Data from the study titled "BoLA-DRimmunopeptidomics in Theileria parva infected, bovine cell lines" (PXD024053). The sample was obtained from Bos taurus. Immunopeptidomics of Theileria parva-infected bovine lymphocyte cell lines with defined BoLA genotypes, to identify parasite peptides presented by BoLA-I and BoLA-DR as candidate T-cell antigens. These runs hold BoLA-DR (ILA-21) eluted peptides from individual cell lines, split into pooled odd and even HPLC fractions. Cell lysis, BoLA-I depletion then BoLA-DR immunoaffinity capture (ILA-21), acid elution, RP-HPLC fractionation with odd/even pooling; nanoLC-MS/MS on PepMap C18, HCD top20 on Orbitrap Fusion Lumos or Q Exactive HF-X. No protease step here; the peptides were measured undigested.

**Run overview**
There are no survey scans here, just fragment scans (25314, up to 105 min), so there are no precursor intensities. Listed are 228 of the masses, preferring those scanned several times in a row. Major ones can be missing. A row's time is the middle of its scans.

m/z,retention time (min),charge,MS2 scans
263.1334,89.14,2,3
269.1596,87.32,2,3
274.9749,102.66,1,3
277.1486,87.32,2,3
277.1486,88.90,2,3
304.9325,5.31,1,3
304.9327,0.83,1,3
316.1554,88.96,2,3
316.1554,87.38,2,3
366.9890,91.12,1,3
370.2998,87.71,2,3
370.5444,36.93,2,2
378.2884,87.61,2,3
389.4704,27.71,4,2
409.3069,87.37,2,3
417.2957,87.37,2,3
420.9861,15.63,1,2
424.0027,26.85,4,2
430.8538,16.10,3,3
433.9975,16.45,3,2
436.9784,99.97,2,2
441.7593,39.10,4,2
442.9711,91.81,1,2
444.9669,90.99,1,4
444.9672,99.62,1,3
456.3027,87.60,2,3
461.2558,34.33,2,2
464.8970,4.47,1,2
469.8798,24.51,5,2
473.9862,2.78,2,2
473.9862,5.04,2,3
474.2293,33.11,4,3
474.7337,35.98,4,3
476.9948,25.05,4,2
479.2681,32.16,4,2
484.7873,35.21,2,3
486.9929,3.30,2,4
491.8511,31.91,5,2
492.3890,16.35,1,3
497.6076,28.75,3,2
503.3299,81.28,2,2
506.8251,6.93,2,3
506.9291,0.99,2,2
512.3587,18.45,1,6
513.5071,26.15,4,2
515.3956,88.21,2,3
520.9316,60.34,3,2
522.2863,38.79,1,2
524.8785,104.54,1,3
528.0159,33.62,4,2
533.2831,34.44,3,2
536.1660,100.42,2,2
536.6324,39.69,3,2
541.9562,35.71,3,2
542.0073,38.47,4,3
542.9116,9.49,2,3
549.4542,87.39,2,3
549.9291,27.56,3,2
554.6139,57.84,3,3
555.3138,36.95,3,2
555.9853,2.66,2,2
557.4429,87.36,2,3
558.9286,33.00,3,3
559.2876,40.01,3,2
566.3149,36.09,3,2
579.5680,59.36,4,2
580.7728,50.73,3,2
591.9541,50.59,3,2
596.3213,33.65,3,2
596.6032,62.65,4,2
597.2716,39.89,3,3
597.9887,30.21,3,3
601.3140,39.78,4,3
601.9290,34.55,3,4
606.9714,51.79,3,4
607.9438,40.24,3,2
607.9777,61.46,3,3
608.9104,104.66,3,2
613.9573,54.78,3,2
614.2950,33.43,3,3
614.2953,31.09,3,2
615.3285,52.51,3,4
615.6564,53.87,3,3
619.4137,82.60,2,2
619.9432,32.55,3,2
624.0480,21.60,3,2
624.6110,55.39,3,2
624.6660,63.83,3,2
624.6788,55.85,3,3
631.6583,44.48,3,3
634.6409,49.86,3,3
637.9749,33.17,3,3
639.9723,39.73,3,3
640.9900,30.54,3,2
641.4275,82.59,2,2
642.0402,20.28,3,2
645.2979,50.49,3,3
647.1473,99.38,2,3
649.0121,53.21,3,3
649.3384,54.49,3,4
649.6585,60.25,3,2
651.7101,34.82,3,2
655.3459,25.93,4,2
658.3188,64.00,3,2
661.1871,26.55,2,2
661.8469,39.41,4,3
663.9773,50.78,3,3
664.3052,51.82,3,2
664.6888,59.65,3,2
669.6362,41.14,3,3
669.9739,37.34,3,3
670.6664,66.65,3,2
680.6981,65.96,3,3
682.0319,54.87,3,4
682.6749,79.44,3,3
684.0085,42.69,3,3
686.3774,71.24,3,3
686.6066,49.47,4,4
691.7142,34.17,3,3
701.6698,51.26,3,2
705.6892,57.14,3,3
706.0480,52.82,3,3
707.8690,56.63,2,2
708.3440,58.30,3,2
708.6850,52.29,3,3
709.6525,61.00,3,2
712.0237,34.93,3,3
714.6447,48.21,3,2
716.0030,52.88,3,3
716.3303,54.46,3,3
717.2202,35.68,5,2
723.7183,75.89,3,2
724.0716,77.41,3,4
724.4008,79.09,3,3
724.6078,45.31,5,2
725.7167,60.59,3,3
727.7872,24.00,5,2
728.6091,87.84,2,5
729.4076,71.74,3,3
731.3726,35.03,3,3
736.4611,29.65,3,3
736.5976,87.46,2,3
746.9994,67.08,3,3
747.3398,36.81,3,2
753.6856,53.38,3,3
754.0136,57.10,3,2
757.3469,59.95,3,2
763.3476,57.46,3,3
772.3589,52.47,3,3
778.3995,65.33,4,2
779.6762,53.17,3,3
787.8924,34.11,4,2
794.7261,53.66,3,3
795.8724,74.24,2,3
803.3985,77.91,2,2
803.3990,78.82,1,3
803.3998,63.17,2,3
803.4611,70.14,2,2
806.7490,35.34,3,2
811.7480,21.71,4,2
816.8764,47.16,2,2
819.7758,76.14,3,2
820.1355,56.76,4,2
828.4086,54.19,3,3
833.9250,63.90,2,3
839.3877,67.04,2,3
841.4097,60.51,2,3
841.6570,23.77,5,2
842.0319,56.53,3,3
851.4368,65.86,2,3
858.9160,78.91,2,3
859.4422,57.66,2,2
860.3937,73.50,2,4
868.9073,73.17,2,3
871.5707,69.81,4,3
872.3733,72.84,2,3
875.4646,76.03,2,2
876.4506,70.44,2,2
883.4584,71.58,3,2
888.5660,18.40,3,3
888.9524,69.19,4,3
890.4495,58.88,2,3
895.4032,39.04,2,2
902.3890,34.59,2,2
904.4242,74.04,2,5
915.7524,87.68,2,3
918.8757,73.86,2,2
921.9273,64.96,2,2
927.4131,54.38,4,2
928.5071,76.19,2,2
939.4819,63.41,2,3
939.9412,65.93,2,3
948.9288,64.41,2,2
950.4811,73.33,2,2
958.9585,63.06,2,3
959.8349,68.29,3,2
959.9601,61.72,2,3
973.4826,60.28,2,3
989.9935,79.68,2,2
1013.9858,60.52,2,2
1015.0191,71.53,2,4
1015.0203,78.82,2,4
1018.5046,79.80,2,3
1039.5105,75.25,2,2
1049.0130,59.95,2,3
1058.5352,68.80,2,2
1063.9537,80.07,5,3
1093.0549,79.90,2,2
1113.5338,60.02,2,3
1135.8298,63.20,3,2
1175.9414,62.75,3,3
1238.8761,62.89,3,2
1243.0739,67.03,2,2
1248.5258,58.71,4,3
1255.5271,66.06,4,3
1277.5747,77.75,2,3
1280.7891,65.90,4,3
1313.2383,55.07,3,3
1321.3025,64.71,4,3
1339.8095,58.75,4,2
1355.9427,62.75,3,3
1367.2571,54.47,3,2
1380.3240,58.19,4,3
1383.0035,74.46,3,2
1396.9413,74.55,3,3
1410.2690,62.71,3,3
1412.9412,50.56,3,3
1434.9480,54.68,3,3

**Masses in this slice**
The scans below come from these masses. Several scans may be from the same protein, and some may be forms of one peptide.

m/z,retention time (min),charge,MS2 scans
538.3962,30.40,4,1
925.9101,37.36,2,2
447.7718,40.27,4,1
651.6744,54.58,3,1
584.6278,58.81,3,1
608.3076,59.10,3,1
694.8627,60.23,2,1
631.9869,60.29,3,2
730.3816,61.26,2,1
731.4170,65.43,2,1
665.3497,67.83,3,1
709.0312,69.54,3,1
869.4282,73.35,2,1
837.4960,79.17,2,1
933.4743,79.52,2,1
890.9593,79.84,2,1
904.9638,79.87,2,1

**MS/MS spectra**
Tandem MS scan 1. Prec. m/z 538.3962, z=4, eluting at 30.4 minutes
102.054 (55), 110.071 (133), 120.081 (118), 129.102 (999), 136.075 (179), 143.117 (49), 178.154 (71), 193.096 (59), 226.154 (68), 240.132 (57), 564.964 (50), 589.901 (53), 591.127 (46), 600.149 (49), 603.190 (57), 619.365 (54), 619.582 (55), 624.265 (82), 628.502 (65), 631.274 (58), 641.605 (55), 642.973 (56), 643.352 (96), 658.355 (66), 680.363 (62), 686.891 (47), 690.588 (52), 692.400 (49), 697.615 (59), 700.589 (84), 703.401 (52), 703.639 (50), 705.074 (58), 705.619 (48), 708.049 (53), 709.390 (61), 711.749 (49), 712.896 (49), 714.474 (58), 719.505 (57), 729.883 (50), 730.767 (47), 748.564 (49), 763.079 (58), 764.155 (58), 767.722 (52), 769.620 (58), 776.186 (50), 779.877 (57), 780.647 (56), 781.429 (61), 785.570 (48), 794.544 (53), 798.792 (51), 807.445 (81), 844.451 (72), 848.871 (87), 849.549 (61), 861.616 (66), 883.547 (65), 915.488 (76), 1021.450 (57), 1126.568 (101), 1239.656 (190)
Identified fragments: none
Best match: none found

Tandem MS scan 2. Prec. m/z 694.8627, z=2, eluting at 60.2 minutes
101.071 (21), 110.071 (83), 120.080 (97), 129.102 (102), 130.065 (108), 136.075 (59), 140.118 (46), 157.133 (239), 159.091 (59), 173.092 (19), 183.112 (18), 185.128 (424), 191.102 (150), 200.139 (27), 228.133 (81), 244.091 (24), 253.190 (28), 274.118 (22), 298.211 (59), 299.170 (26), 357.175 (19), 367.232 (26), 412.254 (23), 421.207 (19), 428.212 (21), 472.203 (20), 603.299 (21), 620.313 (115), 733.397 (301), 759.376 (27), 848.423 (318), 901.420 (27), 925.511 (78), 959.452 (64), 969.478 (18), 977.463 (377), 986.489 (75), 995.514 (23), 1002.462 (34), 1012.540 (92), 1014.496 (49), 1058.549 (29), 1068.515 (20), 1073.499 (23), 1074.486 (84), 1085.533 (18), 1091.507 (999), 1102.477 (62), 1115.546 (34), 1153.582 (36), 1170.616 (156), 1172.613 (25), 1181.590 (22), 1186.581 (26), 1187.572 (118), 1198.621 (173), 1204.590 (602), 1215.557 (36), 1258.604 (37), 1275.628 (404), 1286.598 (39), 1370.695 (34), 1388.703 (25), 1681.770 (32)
Identified fragments: 191.102 y2, 620.313 y5, 733.397 y6, 848.423 y7, 977.463 y8, 1091.507 y9, 1204.590 y10, 1275.628 y11, 185.128 b2, 298.211 b3, 412.254 b4, 925.511 b8, 1012.540 b9, 1198.621 b10, 173.092 y2-18, 959.452 y8-18, 1073.499 y9-18, 1074.486 y9-17, 1186.581 y10-18, 1187.572 y10-17, 1258.604 y11-17, 995.514 b9-17, 1181.590 b10-17, 157.133 a2, 1170.616 a10, 1388.703 precursor, 200.139 internal-LN-28, 228.133 internal-LN, 244.091 internal-NE, 274.118 internal-SW, 299.170 internal-ALN, 357.175 internal-LNE, 428.212 internal-ALNE, 472.203 internal-LNED, 159.091 immonium W
Best match: LALNEDLRSWTA
ID confidence: 0.50
Could also be: IALNEDLRSWTA (0.50)
These differ only by I and L, which have the same mass.
Source protein: MHC class I antigen (A0A7S6SPV5)

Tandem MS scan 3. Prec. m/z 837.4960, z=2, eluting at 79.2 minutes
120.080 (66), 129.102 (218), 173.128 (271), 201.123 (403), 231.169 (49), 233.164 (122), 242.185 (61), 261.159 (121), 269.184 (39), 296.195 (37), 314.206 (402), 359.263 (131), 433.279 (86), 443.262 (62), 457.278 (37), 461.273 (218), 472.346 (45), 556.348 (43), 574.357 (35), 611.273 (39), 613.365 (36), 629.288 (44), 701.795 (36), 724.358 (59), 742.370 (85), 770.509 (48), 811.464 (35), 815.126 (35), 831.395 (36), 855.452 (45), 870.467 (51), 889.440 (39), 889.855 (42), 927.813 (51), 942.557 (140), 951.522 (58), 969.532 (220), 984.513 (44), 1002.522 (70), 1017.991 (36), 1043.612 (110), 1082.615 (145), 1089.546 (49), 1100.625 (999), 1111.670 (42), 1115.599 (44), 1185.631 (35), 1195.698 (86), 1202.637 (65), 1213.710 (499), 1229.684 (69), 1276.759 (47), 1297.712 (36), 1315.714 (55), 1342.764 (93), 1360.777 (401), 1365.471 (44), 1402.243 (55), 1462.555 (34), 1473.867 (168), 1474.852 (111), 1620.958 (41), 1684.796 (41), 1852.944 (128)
Identified fragments: 231.169 y2, 359.263 y3, 472.346 y4, 770.509 y7, 942.557 y9, 1043.612 y10, 1100.625 y11, 1213.710 y12, 1360.777 y13, 1473.867 y14, 201.123 b2, 314.206 b3, 461.273 b4, 574.357 b5, 1089.546 b11, 1202.637 b12, 1315.714 b13, 1082.615 y11-18, 1195.698 y12-18, 1342.764 y13-18, 296.195 b3-18, 443.262 b4-18, 556.348 b5-18, 613.365 b6-18, 1297.712 b13-18, 173.128 a2, 433.279 a4, 233.164 internal-LF-28, 242.185 internal-LK, 261.159 internal-LF, 120.080 immonium F
Best match: TVLFLGTGDGQLLKVI
ID confidence: 0.99
Source protein: Plexin-C1 (PLXNC1, A0A3Q1LTZ7)

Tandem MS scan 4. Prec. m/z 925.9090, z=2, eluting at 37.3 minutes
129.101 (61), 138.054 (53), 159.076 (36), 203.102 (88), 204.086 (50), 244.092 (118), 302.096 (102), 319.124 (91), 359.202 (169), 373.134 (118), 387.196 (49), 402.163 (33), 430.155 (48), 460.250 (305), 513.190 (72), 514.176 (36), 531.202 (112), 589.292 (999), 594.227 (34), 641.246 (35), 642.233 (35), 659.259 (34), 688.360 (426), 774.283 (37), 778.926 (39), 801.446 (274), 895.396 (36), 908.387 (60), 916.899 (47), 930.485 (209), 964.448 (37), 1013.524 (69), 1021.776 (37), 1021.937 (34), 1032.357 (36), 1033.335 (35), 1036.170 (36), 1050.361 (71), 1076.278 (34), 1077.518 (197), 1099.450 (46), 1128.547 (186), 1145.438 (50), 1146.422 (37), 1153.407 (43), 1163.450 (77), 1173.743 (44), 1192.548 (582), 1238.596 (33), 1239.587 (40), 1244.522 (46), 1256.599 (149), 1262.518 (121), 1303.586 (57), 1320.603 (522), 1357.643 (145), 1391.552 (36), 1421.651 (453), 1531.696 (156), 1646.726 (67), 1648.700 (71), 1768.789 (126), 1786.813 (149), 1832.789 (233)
Identified fragments: 203.102 y2, 359.202 y3, 460.250 y4, 589.292 y5, 688.360 y6, 801.446 y7, 930.485 y8, 1077.518 y9, 1192.548 y10, 1320.603 y11, 1421.651 y12, 302.096 b3, 430.155 b4, 531.202 b5, 659.259 b6, 774.283 b7, 1050.361 b9, 1163.450 b10, 1262.518 b11, 1391.552 b12, 1648.700 b14, 1013.524 y9-64, 1128.547 y10-64, 1256.599 y11-64, 1303.586 y11-17, 1531.696 y13-18, 1646.726 y14-18, 513.190 b5-18, 514.176 b5-17, 641.246 b6-18, 642.233 b6-17, 1032.357 b9-18, 1033.335 b9-17, 1099.450 b10-64, 1145.438 b10-18, 1146.422 b10-17, 159.076 a2, 402.163 a4, 916.899 precursor-18^2+, 244.092 internal-DQ, 373.134 internal-EDQ, 387.196 internal-ETR
Best match: GEDQTQDM[+15.9949]ELVETRPS
ID confidence: 0.99
Source protein: MHC class I antigen (A0A7S6SPV5)

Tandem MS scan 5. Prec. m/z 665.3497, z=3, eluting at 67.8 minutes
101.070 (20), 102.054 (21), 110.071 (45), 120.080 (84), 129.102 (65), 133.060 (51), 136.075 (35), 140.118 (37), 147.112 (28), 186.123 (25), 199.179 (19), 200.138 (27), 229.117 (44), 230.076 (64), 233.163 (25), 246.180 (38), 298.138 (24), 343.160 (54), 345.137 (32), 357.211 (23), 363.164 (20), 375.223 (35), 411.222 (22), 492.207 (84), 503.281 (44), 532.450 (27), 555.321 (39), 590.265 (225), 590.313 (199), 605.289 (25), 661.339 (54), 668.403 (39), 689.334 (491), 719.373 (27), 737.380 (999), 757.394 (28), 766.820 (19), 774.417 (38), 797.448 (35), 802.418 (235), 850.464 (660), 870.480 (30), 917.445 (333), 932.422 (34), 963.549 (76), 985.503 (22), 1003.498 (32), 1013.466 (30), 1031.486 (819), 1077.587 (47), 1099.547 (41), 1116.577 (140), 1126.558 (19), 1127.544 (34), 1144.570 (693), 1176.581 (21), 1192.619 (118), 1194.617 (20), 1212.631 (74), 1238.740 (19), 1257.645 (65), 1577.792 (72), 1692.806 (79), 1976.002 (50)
Identified fragments: 147.112 y1, 246.180 y2, 375.223 y3, 503.281 y4, 590.313 y5, 737.380 y6, 850.464 y7, 963.549 y8, 1077.587 y9, 1192.619 y10, 590.265 b5, 689.334 b6, 802.418 b7, 917.445 b8, 1031.486 b9, 1144.570 b10, 1257.645 b11, 129.102 y1-18, 357.211 y3-18, 719.373 y6-18, 229.117 b4-18^2+, 1126.558 b10-18, 1127.544 b10-17, 661.339 a6, 1003.498 a9, 1116.577 a10, 230.076 internal-DN, 343.160 internal-IDN, 345.137 internal-SQE, 363.164 internal-FSQ, 492.207 internal-FSQE, 101.070 immonium Q, 102.054 immonium E, 120.080 immonium F
Best match: GRNFDVIDNLIFSQEVK
ID confidence: 0.99
Source protein: Plexin-C1 (PLXNC1, A0A3Q1LTZ7)
Likely also present: DPGSPRYGKYLTLEDVAELVRPSP [z=4] - 555.321 y5, 668.403 y6, 797.448 y7, 1577.792 b14, 1692.806 b15

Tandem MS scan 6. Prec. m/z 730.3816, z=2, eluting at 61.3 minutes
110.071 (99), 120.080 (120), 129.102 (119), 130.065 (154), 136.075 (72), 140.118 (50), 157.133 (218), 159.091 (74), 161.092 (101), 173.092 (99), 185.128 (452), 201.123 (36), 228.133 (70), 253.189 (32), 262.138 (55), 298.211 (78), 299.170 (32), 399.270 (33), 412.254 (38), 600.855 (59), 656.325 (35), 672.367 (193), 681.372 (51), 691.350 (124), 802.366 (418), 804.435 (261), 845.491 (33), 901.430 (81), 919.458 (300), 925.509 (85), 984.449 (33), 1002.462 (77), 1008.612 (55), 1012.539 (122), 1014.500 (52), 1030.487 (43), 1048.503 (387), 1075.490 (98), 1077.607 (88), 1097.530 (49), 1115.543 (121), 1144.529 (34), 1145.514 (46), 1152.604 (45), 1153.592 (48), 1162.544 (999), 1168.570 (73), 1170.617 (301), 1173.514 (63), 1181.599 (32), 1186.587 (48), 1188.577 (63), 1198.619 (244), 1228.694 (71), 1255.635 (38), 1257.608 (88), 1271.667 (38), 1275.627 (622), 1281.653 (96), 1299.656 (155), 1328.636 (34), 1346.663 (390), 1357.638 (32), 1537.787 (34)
Identified fragments: 161.092 y2, 262.138 y3, 691.350 y6, 804.435 y7, 919.458 y8, 1048.503 y9, 1162.544 y10, 1275.627 y11, 1346.663 y12, 185.128 b2, 298.211 b3, 412.254 b4, 656.325 b6, 925.509 b8, 1012.539 b9, 1198.619 b10, 1299.656 b11, 1030.487 y9-18, 1144.529 y10-18, 1145.514 y10-17, 1257.608 y11-18, 1181.599 b10-17, 1281.653 b11-18, 157.133 a2, 1170.617 a10, 1271.667 a11, 173.092 internal-TA, 228.133 internal-LN, 299.170 internal-ALN, 159.091 immonium W
Best match: IALNEDLRSWTAA
ID confidence: 0.50
Could also be: LALNEDLRSWTAA (0.50)
These differ only by I and L, which have the same mass.
Source protein: MHC class I antigen (A0A7S6SPV5)

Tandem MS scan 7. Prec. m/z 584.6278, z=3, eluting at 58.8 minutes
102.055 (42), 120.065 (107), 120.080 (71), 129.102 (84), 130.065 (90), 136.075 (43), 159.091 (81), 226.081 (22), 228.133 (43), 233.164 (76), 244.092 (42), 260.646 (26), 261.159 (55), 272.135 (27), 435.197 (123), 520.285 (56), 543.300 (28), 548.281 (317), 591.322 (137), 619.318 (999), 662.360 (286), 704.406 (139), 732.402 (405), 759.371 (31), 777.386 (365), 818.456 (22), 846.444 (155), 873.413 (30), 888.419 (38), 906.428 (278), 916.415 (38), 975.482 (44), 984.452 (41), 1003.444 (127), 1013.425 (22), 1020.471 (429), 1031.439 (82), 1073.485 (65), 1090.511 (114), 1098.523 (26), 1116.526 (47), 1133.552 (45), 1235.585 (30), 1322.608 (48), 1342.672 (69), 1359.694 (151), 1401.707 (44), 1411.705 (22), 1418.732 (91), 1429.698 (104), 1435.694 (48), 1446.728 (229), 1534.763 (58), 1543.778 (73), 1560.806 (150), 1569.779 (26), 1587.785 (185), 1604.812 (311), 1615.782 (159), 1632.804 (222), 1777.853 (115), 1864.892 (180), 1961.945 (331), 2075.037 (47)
Identified fragments: 120.065 y1, 662.360 y5, 777.386 y6, 906.428 y7, 1020.471 y8, 1133.552 y9, 272.135 b2, 435.197 b3, 548.281 b4, 619.318 b5, 732.402 b6, 846.444 b7, 975.482 b8, 1090.511 b9, 1359.694 b11, 1446.728 b12, 1632.804 b13, 102.055 y1-18, 759.371 y6-18, 888.419 y7-18, 1003.444 y8-17, 1116.526 y9-17, 1073.485 b9-17, 1342.672 b11-17, 1429.698 b12-17, 1615.782 b13-17, 520.285 a4, 591.322 a5, 704.406 a6, 1418.732 a12, 1604.812 a13, 226.081 internal-NE-18, 228.133 internal-LN, 244.092 internal-NE, 543.300 internal-LRSW, 136.075 immonium Y, 159.091 immonium W
Best match: RDYLALNEDLRSWT
ID confidence: 0.50
Could also be: RDYIALNEDLRSWT (0.50)
These differ only by I and L, which have the same mass.
Source protein: MHC class I antigen (A0A7S6SPV5)

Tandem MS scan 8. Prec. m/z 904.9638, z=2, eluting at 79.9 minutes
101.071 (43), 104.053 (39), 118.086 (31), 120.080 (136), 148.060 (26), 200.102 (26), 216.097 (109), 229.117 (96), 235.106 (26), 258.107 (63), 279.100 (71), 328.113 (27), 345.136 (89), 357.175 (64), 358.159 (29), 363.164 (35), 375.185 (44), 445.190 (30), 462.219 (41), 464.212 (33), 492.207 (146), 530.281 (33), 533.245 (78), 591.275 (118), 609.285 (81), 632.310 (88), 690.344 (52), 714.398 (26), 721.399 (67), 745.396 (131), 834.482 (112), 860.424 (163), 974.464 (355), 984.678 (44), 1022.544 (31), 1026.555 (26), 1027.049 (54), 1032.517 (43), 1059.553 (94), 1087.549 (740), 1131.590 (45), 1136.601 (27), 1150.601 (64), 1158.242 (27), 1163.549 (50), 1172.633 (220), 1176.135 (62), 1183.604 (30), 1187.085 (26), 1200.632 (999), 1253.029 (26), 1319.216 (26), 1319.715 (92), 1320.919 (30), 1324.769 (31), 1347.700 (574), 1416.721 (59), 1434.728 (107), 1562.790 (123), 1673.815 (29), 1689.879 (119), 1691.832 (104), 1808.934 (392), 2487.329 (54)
Identified fragments: 118.086 y1, 375.185 y3, 462.219 y4, 609.285 y5, 533.245 b4, 632.310 b5, 745.396 b6, 860.424 b7, 974.464 b8, 1087.549 b9, 1200.632 b10, 1347.700 b11, 1434.728 b12, 1562.790 b13, 1691.832 b14, 229.117 y2-18, 357.175 y3-18, 358.159 y3-17, 445.190 y4-17, 591.275 y5-18, 1183.604 b10-17, 1416.721 b12-18, 1673.815 b14-18, 1059.553 a9, 1172.633 a10, 216.097 internal-SQ, 235.106 internal-FS, 258.107 internal-QE, 363.164 internal-FSQ, 492.207 internal-FSQE, 101.071 immonium Q, 120.080 immonium F
Best match: RNFDVIDNLIFSQEV
ID confidence: 0.99
Source protein: Plexin-C1 (PLXNC1, A0A3Q1LTZ7)

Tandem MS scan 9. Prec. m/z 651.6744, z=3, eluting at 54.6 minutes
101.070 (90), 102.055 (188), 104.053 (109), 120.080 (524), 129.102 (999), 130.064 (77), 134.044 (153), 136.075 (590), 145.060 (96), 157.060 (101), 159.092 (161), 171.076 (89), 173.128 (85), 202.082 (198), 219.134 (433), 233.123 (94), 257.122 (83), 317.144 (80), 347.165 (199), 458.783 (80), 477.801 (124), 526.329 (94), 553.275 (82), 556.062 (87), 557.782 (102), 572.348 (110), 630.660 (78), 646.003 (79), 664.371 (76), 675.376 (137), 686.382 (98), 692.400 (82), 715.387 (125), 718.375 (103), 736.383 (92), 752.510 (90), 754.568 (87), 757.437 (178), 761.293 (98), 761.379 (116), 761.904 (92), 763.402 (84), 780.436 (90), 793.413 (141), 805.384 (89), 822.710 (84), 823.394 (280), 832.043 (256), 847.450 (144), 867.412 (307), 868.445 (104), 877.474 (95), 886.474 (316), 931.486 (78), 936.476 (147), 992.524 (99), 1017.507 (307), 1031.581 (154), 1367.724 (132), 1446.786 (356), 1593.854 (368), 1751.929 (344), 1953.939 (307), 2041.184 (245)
Identified fragments: 675.376 y5, 458.783 y7^2+, 1031.581 y8, 1446.786 y12, 1593.854 y13, 1751.929 y15, 202.082 b2, 102.055 y1-18, 715.387 y12-17^2+, 646.003 precursor-17^3+, 317.144 internal-NTT, 101.070 immonium Q, 120.080 immonium F, 159.092 immonium W
Best match: NSGTFNTTVDIKLKQWT
ID confidence: 0.90
Source protein: Dynamin-like GTPase OPA1, mitochondrial (OPA1, A0A3Q1LJL3)

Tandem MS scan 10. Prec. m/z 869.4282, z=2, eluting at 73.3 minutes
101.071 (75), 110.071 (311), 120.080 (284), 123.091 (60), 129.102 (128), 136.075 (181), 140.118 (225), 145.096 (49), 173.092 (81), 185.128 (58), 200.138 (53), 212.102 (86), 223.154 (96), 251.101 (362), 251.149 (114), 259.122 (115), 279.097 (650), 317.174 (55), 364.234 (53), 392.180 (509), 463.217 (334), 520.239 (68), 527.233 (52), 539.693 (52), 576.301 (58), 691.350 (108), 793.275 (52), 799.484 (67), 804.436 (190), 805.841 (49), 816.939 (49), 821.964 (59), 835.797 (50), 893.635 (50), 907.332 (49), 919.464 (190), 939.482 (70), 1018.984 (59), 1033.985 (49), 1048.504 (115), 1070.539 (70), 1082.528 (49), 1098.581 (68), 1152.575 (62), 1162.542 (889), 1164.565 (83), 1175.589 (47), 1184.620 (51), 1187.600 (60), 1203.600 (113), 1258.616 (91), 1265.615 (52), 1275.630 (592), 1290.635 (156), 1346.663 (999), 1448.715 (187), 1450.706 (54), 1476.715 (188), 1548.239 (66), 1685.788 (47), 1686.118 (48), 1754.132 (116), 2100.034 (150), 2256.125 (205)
Identified fragments: 691.350 y6, 804.436 y7, 919.464 y8, 1048.504 y9, 1162.542 y10, 1275.630 y11, 1346.663 y12, 279.097 b2, 392.180 b3, 463.217 b4, 576.301 b5, 1203.600 b10, 1290.635 b11, 1476.715 b12, 1258.616 y11-17, 251.101 a2, 1448.715 a12, 145.096 internal-TA-28, 173.092 internal-TA, 185.128 internal-IA, 136.075 immonium Y
Best match: DYIALNEDLRSWTAA
ID confidence: 0.50
Could also be: DYLALNEDLRSWTAA (0.50)
These differ only by I and L, which have the same mass.
Source protein: MHC class I antigen (A0A7S6SPV5)

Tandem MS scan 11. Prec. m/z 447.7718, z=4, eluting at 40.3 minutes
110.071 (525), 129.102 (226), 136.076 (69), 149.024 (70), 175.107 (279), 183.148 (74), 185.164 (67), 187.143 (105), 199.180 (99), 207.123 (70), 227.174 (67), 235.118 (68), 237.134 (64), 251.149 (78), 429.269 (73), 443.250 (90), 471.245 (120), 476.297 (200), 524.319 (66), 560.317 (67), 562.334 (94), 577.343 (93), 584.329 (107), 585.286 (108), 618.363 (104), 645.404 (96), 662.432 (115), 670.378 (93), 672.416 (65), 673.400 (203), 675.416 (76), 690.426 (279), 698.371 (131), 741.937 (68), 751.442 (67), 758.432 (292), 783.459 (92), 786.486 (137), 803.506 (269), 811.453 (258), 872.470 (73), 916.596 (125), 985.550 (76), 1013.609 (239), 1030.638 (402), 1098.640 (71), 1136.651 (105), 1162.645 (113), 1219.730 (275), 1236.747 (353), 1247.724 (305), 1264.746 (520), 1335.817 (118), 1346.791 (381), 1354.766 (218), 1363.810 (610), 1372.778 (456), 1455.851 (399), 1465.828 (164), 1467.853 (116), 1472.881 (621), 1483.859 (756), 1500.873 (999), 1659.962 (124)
Identified fragments: 175.107 y2, 524.319 y5, 758.432 y7, 872.470 y8, 985.550 y9, 1098.640 y10, 1659.962 y15, 476.297 b4, 577.343 b5, 690.426 b6, 803.506 b7, 916.596 b8, 1030.638 b9, 1264.746 b11, 1363.810 b12, 1500.873 b13, 560.317 b5-17, 672.416 b6-18, 673.400 b6-17, 786.486 b7-17, 1013.609 b9-17, 1247.724 b11-17, 1346.791 b12-17, 1483.859 b13-17, 741.937 b13-18^2+, 662.432 a6, 1236.747 a11, 1335.817 a12, 1472.881 a13, 199.180 internal-II-28, 207.123 internal-PH-28, 227.174 internal-II, 235.118 internal-PH, 237.134 internal-HV, 251.149 internal-IH, 471.245 internal-PHVH, 562.334 internal-PIHTI, 584.329 internal-PHVHL, 675.416 internal-PIHTII, 110.071 immonium H
Best match: KPIHTIILNPHVHLVG
ID confidence: 0.99
Source protein: Calcium/calmodulin-dependent protein kinase type II subunit delta (CAMK2D, Q2HJF7)

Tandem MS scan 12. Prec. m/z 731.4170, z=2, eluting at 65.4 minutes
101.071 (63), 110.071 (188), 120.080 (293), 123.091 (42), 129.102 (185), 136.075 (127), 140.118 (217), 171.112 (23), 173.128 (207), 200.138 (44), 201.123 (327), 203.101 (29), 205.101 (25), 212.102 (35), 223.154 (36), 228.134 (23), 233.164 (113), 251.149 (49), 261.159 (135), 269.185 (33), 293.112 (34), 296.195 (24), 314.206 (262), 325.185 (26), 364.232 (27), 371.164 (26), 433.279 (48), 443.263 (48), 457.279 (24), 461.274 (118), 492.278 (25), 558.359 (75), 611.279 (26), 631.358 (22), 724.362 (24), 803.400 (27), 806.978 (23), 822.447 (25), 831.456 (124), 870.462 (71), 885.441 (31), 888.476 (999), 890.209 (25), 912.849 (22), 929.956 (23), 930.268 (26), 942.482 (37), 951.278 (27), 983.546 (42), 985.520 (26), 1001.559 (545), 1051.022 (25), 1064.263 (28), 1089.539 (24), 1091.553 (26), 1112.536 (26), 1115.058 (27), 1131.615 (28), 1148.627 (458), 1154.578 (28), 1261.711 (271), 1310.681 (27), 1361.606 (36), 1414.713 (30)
Relative to scan 3, this peptide measures about 212.16 Da lighter. Recurring here: scan 3's b2, b3 and b4. Moved by the same mass: that scan's y7 to 558.359 (y5 here), y10 to 831.456 (y8 here), y11 to 888.476 (y9 here), y12 to 1001.559 (y10 here), y13 to 1148.627 (y11 here).
Identified fragments: 558.359 y5, 831.456 y8, 888.476 y9, 1001.559 y10, 1148.627 y11, 1261.711 y12, 631.358 y12^2+, 201.123 b2, 314.206 b3, 461.274 b4, 129.102 y1-18, 870.462 y9-18, 983.546 y10-18, 492.278 y10-18^2+, 296.195 b3-18, 443.263 b4-18, 173.128 a2, 433.279 a4, 171.112 internal-LG, 233.164 internal-LF-28, 261.159 internal-LF, 101.071 immonium Q, 120.080 immonium F
Best match: TVLFLGTGDGQLLK
ID confidence: 0.99
Source protein: Plexin-C1 (PLXNC1, A0A3Q1LTZ7)

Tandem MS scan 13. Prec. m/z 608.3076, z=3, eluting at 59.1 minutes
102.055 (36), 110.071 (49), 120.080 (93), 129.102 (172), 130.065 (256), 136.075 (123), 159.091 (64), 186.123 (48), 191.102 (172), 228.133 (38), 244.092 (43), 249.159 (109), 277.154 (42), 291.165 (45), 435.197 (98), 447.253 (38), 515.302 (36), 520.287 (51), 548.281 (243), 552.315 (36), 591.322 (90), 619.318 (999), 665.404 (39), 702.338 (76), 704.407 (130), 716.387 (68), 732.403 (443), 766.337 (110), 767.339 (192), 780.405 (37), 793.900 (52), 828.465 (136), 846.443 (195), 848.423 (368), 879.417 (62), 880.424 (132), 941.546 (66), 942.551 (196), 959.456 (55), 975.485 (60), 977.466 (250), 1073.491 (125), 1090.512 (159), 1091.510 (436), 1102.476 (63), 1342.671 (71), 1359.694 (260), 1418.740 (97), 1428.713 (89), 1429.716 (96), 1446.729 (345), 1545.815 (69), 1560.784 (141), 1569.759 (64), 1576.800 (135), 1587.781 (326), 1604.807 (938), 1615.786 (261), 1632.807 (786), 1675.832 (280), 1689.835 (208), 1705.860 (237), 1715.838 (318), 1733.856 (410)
Identified fragments: 191.102 y2, 848.423 y7, 977.466 y8, 1091.510 y9, 435.197 b3, 548.281 b4, 619.318 b5, 732.403 b6, 846.443 b7, 975.485 b8, 1090.512 b9, 1359.694 b11, 1446.729 b12, 1632.807 b13, 1733.856 b14, 959.456 y8-18, 1073.491 b9-17, 1342.671 b11-17, 1428.713 b12-18, 1615.786 b13-17, 1715.838 b14-18, 520.287 a4, 591.322 a5, 704.407 a6, 1418.740 a12, 1604.807 a13, 1705.860 a14, 228.133 internal-LN, 244.092 internal-NE, 102.055 immonium E, 136.075 immonium Y, 159.091 immonium W, 1429.716 b12-18 M+1
Best match: RDYLALNEDLRSWTA
ID confidence: 0.50
Could also be: RDYIALNEDLRSWTA (0.50)
These differ only by I and L, which have the same mass.
Source protein: MHC class I antigen (A0A7S6SPV5)
Likely also present: YIFKYIIIGDM[+15.9949]GVGKS [z=3] - 277.154 b2, 291.165 y3, 447.253 y5, 552.315 b4, 766.337 y8, 828.465 b6, 879.417 y9, 941.546 b7

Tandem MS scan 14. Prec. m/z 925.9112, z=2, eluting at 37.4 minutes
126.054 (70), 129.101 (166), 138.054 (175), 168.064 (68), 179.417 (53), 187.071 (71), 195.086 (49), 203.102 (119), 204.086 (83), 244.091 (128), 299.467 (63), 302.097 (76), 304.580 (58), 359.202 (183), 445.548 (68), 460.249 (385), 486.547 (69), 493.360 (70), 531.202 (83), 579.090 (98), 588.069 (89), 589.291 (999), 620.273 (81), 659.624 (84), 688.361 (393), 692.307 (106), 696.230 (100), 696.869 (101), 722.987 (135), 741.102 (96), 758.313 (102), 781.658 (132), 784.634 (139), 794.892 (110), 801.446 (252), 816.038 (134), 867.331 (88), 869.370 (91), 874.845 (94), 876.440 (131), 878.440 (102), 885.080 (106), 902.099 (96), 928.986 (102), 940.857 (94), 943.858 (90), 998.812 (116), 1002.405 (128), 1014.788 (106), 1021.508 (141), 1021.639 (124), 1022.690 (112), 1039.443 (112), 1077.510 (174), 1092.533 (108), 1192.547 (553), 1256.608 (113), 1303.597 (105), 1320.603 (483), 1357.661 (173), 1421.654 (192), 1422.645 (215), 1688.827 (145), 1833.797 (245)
Same precursor as scan 4 and at about the same time. The peaks in common include scan 4's y3, y4, y5, y6, y7, y10, y11 and y12.
Identified fragments: 203.102 y2, 359.202 y3, 460.249 y4, 589.291 y5, 688.361 y6, 801.446 y7, 1192.547 y10, 1320.603 y11, 1421.654 y12, 187.071 b2, 302.097 b3, 531.202 b5, 1256.608 y11-64, 1357.661 y12-64, 244.091 internal-DQ
Best match: GEDQTQDM[+15.9949]ELVETRPS
ID confidence: 0.99
Source protein: MHC class I antigen (A0A7S6SPV5)

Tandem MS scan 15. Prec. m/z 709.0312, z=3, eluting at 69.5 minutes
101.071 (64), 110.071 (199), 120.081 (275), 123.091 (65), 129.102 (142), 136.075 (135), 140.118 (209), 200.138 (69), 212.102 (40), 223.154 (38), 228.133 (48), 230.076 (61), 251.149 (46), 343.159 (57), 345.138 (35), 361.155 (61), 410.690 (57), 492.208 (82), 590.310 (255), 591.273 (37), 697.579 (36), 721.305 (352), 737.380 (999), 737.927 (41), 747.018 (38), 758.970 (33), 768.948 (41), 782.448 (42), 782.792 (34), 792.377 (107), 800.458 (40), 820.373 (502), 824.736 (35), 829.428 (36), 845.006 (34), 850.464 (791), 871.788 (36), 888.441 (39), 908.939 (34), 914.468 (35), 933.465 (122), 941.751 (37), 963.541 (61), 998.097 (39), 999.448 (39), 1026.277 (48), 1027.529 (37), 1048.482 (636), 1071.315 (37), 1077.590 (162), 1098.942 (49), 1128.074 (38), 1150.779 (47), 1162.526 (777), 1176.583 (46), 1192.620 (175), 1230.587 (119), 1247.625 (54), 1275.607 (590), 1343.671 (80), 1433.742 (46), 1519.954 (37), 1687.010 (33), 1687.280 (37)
Compared with scan 5, the neutral mass is about 131.04 Da heavier. The peaks in common include scan 5's y5, y6, y7, y8, y9 and y10. Shifted by that mass: that scan's b5 to 721.305 (b6 here), b6 to 820.373 (b7 here), b7 to 933.465 (b8 here), b8 to 1048.482 (b9 here), b9 to 1162.526 (b10 here).
Identified fragments: 590.310 y5, 737.380 y6, 850.464 y7, 963.541 y8, 1077.590 y9, 1192.620 y10, 721.305 b6, 361.155 b6^2+, 820.373 b7, 410.690 b7^2+, 933.465 b8, 1048.482 b9, 1162.526 b10, 1275.607 b11, 129.102 y1-18, 792.377 a7, 200.138 internal-NL-28, 228.133 internal-NL, 230.076 internal-DN, 343.159 internal-IDN, 345.138 internal-SQE, 492.208 internal-FSQE, 101.071 immonium Q, 120.081 immonium F
Best match: MGRNFDVIDNLIFSQEVK
ID confidence: 0.90
Source protein: Plexin-C1 (PLXNC1, A0A3Q1LTZ7)

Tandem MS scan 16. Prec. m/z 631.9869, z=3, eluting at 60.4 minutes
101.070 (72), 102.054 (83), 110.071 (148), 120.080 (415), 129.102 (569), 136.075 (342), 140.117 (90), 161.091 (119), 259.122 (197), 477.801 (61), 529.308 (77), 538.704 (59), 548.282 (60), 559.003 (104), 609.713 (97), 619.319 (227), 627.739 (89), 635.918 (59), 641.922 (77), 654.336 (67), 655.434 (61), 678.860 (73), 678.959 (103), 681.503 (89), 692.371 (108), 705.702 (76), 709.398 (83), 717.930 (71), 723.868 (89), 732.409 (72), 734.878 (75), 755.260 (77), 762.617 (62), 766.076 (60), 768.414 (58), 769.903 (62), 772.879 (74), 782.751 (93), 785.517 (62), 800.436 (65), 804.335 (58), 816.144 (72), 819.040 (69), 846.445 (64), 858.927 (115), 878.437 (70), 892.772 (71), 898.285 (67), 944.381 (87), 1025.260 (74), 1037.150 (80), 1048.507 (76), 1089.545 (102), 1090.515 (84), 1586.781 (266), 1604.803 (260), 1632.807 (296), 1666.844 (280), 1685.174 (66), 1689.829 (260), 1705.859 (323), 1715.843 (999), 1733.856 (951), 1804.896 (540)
Identified fragments: 161.091 y2, 1048.507 y9, 548.282 b4, 619.319 b5, 732.409 b6, 846.445 b7, 1090.515 b9, 723.868 b12^2+, 1632.807 b13, 1733.856 b14, 1804.896 b15, 1604.803 y14-18, 1715.843 b14-18, 858.927 b14-17^2+, 1705.859 a14, 102.054 immonium E, 136.075 immonium Y
Best match: RDYIALNEDLRSWTAA
ID confidence: 0.50
Could also be: RDYLALNEDLRSWTAA (0.50)
These differ only by I and L, which have the same mass.
Source protein: MHC class I antigen (A0A7S6SPV5)

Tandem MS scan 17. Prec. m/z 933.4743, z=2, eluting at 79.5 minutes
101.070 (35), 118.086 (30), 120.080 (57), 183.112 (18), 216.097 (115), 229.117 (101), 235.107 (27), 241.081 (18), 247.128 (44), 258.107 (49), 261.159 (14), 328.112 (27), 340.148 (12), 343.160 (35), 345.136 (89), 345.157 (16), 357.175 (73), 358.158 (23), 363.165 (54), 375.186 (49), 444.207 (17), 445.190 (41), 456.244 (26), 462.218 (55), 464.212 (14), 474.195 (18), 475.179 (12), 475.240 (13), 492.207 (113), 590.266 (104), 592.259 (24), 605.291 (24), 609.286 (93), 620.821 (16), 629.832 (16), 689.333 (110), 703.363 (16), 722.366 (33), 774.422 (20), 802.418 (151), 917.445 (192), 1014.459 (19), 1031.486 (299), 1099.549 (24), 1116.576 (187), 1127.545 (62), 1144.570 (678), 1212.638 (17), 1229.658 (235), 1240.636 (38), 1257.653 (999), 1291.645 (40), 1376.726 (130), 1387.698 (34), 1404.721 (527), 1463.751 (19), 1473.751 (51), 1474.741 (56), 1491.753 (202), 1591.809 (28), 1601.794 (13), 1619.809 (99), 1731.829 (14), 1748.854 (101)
Compared with scan 8, the neutral mass is about 57.02 Da heavier. Recurring here: scan 8's y1, y3, y4 and y5. Shifted by that mass: scan 8's b4 to 590.266 (b5 here), b5 to 689.333 (b6 here), b6 to 802.418 (b7 here), b7 to 917.445 (b8 here), b8 to 1031.486 (b9 here).
Identified fragments: 118.086 y1, 247.128 y2, 375.186 y3, 462.218 y4, 609.286 y5, 722.366 y6, 475.240 b4, 590.266 b5, 689.333 b6, 802.418 b7, 917.445 b8, 1031.486 b9, 1144.570 b10, 1257.653 b11, 1404.721 b12, 1491.753 b13, 1619.809 b14, 1748.854 b15, 229.117 y2-18, 357.175 y3-18, 358.158 y3-17, 444.207 y4-18, 445.190 y4-17, 592.259 y5-17, 1014.459 b9-17, 1127.545 b10-17, 1240.636 b11-17, 620.821 b11-17^2+, 1387.698 b12-17, 1473.751 b13-18, 1601.794 b14-18, 1731.829 b15-17, 774.422 a7, 1116.576 a10, 1229.658 a11, 1376.726 a12, 1463.751 a13, 1591.809 a14, 216.097 internal-SQ, 235.107 internal-FS, 258.107 internal-QE, 261.159 internal-IF, 343.160 internal-IDN, 345.136 internal-SQE, 345.157 internal-FSQ-18, 363.165 internal-FSQ, 456.244 internal-IDNL, 492.207 internal-FSQE, 101.070 immonium Q, 120.080 immonium F
Best match: GRNFDVIDNLIFSQEV
ID confidence: 0.99
Source protein: Plexin-C1 (PLXNC1, A0A3Q1LTZ7)

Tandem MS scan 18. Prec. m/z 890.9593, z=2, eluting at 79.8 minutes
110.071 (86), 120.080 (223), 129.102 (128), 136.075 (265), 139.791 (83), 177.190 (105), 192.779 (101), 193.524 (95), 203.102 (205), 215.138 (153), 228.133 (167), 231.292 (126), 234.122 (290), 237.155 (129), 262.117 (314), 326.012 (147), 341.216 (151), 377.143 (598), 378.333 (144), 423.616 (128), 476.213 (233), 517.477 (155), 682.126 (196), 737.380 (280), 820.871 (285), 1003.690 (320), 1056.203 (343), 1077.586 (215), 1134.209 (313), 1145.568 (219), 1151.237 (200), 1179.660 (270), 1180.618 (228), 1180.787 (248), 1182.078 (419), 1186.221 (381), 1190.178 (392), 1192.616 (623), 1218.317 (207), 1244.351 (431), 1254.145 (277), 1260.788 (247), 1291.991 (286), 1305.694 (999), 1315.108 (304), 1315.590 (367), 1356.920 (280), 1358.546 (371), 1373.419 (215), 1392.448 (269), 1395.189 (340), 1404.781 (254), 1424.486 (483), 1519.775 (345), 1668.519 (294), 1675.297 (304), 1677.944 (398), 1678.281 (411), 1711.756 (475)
Relative to scan 5, this peptide measures about 213.12 Da lighter. The peaks in common include scan 5's y6, y9 and y10. Shifted by that mass: scan 5's b5 to 377.143 (b3 here), b6 to 476.213 (b4 here).
Identified fragments: 737.380 y6, 1077.586 y9, 1192.616 y10, 1305.694 y11, 1404.781 y12, 1519.775 y13, 262.117 b2, 377.143 b3, 476.213 b4, 129.102 y1-18, 234.122 a2, 341.216 internal-NLI, 120.080 immonium F
Best match: NFDVIDNLIFSQEVK
ID confidence: 0.90
Source protein: Plexin-C1 (PLXNC1, A0A3Q1LTZ7)

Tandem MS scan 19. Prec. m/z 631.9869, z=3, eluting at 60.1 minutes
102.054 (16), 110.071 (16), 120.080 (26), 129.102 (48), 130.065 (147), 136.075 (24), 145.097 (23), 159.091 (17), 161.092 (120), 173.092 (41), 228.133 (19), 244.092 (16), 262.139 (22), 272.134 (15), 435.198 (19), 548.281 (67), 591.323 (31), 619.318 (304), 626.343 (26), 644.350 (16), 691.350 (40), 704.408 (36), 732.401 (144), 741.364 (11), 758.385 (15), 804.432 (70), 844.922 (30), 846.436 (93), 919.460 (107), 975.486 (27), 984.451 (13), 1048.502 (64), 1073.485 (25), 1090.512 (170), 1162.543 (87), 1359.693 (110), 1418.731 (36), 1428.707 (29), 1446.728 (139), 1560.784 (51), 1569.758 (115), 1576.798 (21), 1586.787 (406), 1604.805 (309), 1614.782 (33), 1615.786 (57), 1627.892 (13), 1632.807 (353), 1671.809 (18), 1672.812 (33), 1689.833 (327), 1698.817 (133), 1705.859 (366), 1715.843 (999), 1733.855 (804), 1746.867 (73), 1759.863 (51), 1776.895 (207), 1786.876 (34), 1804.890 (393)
Identified fragments: 161.092 y2, 262.139 y3, 691.350 y6, 804.432 y7, 919.460 y8, 1048.502 y9, 1162.543 y10, 272.134 b2, 435.198 b3, 548.281 b4, 619.318 b5, 732.401 b6, 846.436 b7, 975.486 b8, 1090.512 b9, 1359.693 b11, 1446.728 b12, 1632.807 b13, 1733.855 b14, 1804.890 b15, 1604.805 y14-18, 1073.485 b9-17, 1428.707 b12-18, 1614.782 b13-18, 1615.786 b13-17, 1715.843 b14-18, 1786.876 b15-18, 591.323 a5, 704.408 a6, 1418.731 a12, 1705.859 a14, 1776.895 a15, 145.097 internal-TA-28, 173.092 internal-TA, 228.133 internal-LN, 244.092 internal-NE, 102.054 immonium E, 136.075 immonium Y, 159.091 immonium W
Best match: RDYIALNEDLRSWTAA
ID confidence: 0.50
Could also be: RDYLALNEDLRSWTAA (0.50)
These differ only by I and L, which have the same mass.
Source protein: MHC class I antigen (A0A7S6SPV5)

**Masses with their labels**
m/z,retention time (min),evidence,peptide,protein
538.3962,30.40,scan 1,no label,-
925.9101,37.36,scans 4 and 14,GEDQTQDM[+15.9949]ELVETRPS,MHC class I antigen (A0A7S6SPV5)
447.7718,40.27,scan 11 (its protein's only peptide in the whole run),KPIHTIILNPHVHLVG,CAMK2D (rests on one peptide)
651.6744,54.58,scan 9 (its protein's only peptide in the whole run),NSGTFNTTVDIKLKQWT,OPA1 (rests on one peptide)
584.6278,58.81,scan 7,RDYLALNEDLRSWT (I or L uncertain),MHC class I antigen (A0A7S6SPV5)
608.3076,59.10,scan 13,RDYLALNEDLRSWTA (I or L uncertain),MHC class I antigen (A0A7S6SPV5)
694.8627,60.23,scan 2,LALNEDLRSWTA (I or L uncertain),MHC class I antigen (A0A7S6SPV5)
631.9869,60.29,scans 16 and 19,RDYIALNEDLRSWTAA (I or L uncertain),MHC class I antigen (A0A7S6SPV5)
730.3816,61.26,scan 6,IALNEDLRSWTAA (I or L uncertain),MHC class I antigen (A0A7S6SPV5)
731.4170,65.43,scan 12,TVLFLGTGDGQLLK,PLXNC1
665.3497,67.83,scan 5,GRNFDVIDNLIFSQEVK,PLXNC1
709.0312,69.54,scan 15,MGRNFDVIDNLIFSQEVK,PLXNC1
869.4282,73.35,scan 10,DYIALNEDLRSWTAA (I or L uncertain),MHC class I antigen (A0A7S6SPV5)
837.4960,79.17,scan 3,TVLFLGTGDGQLLKVI,PLXNC1
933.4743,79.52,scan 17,GRNFDVIDNLIFSQEV,PLXNC1
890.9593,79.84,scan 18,NFDVIDNLIFSQEVK,PLXNC1
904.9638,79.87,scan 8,RNFDVIDNLIFSQEV,PLXNC1

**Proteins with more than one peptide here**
- Scans 2, 4, 6, 7, 10, 13, 14, 16 and 19: 7 peptides of MHC class I antigen (A0A7S6SPV5). These scans cover residues 142-157 and 242-257 of its 357 residues.
- Scans 3, 5, 8, 12, 15, 17 and 18: 7 peptides of Plexin-C1 (PLXNC1, A0A3Q1LTZ7). These scans cover residues 391-406 and 783-800 of its 1589 residues.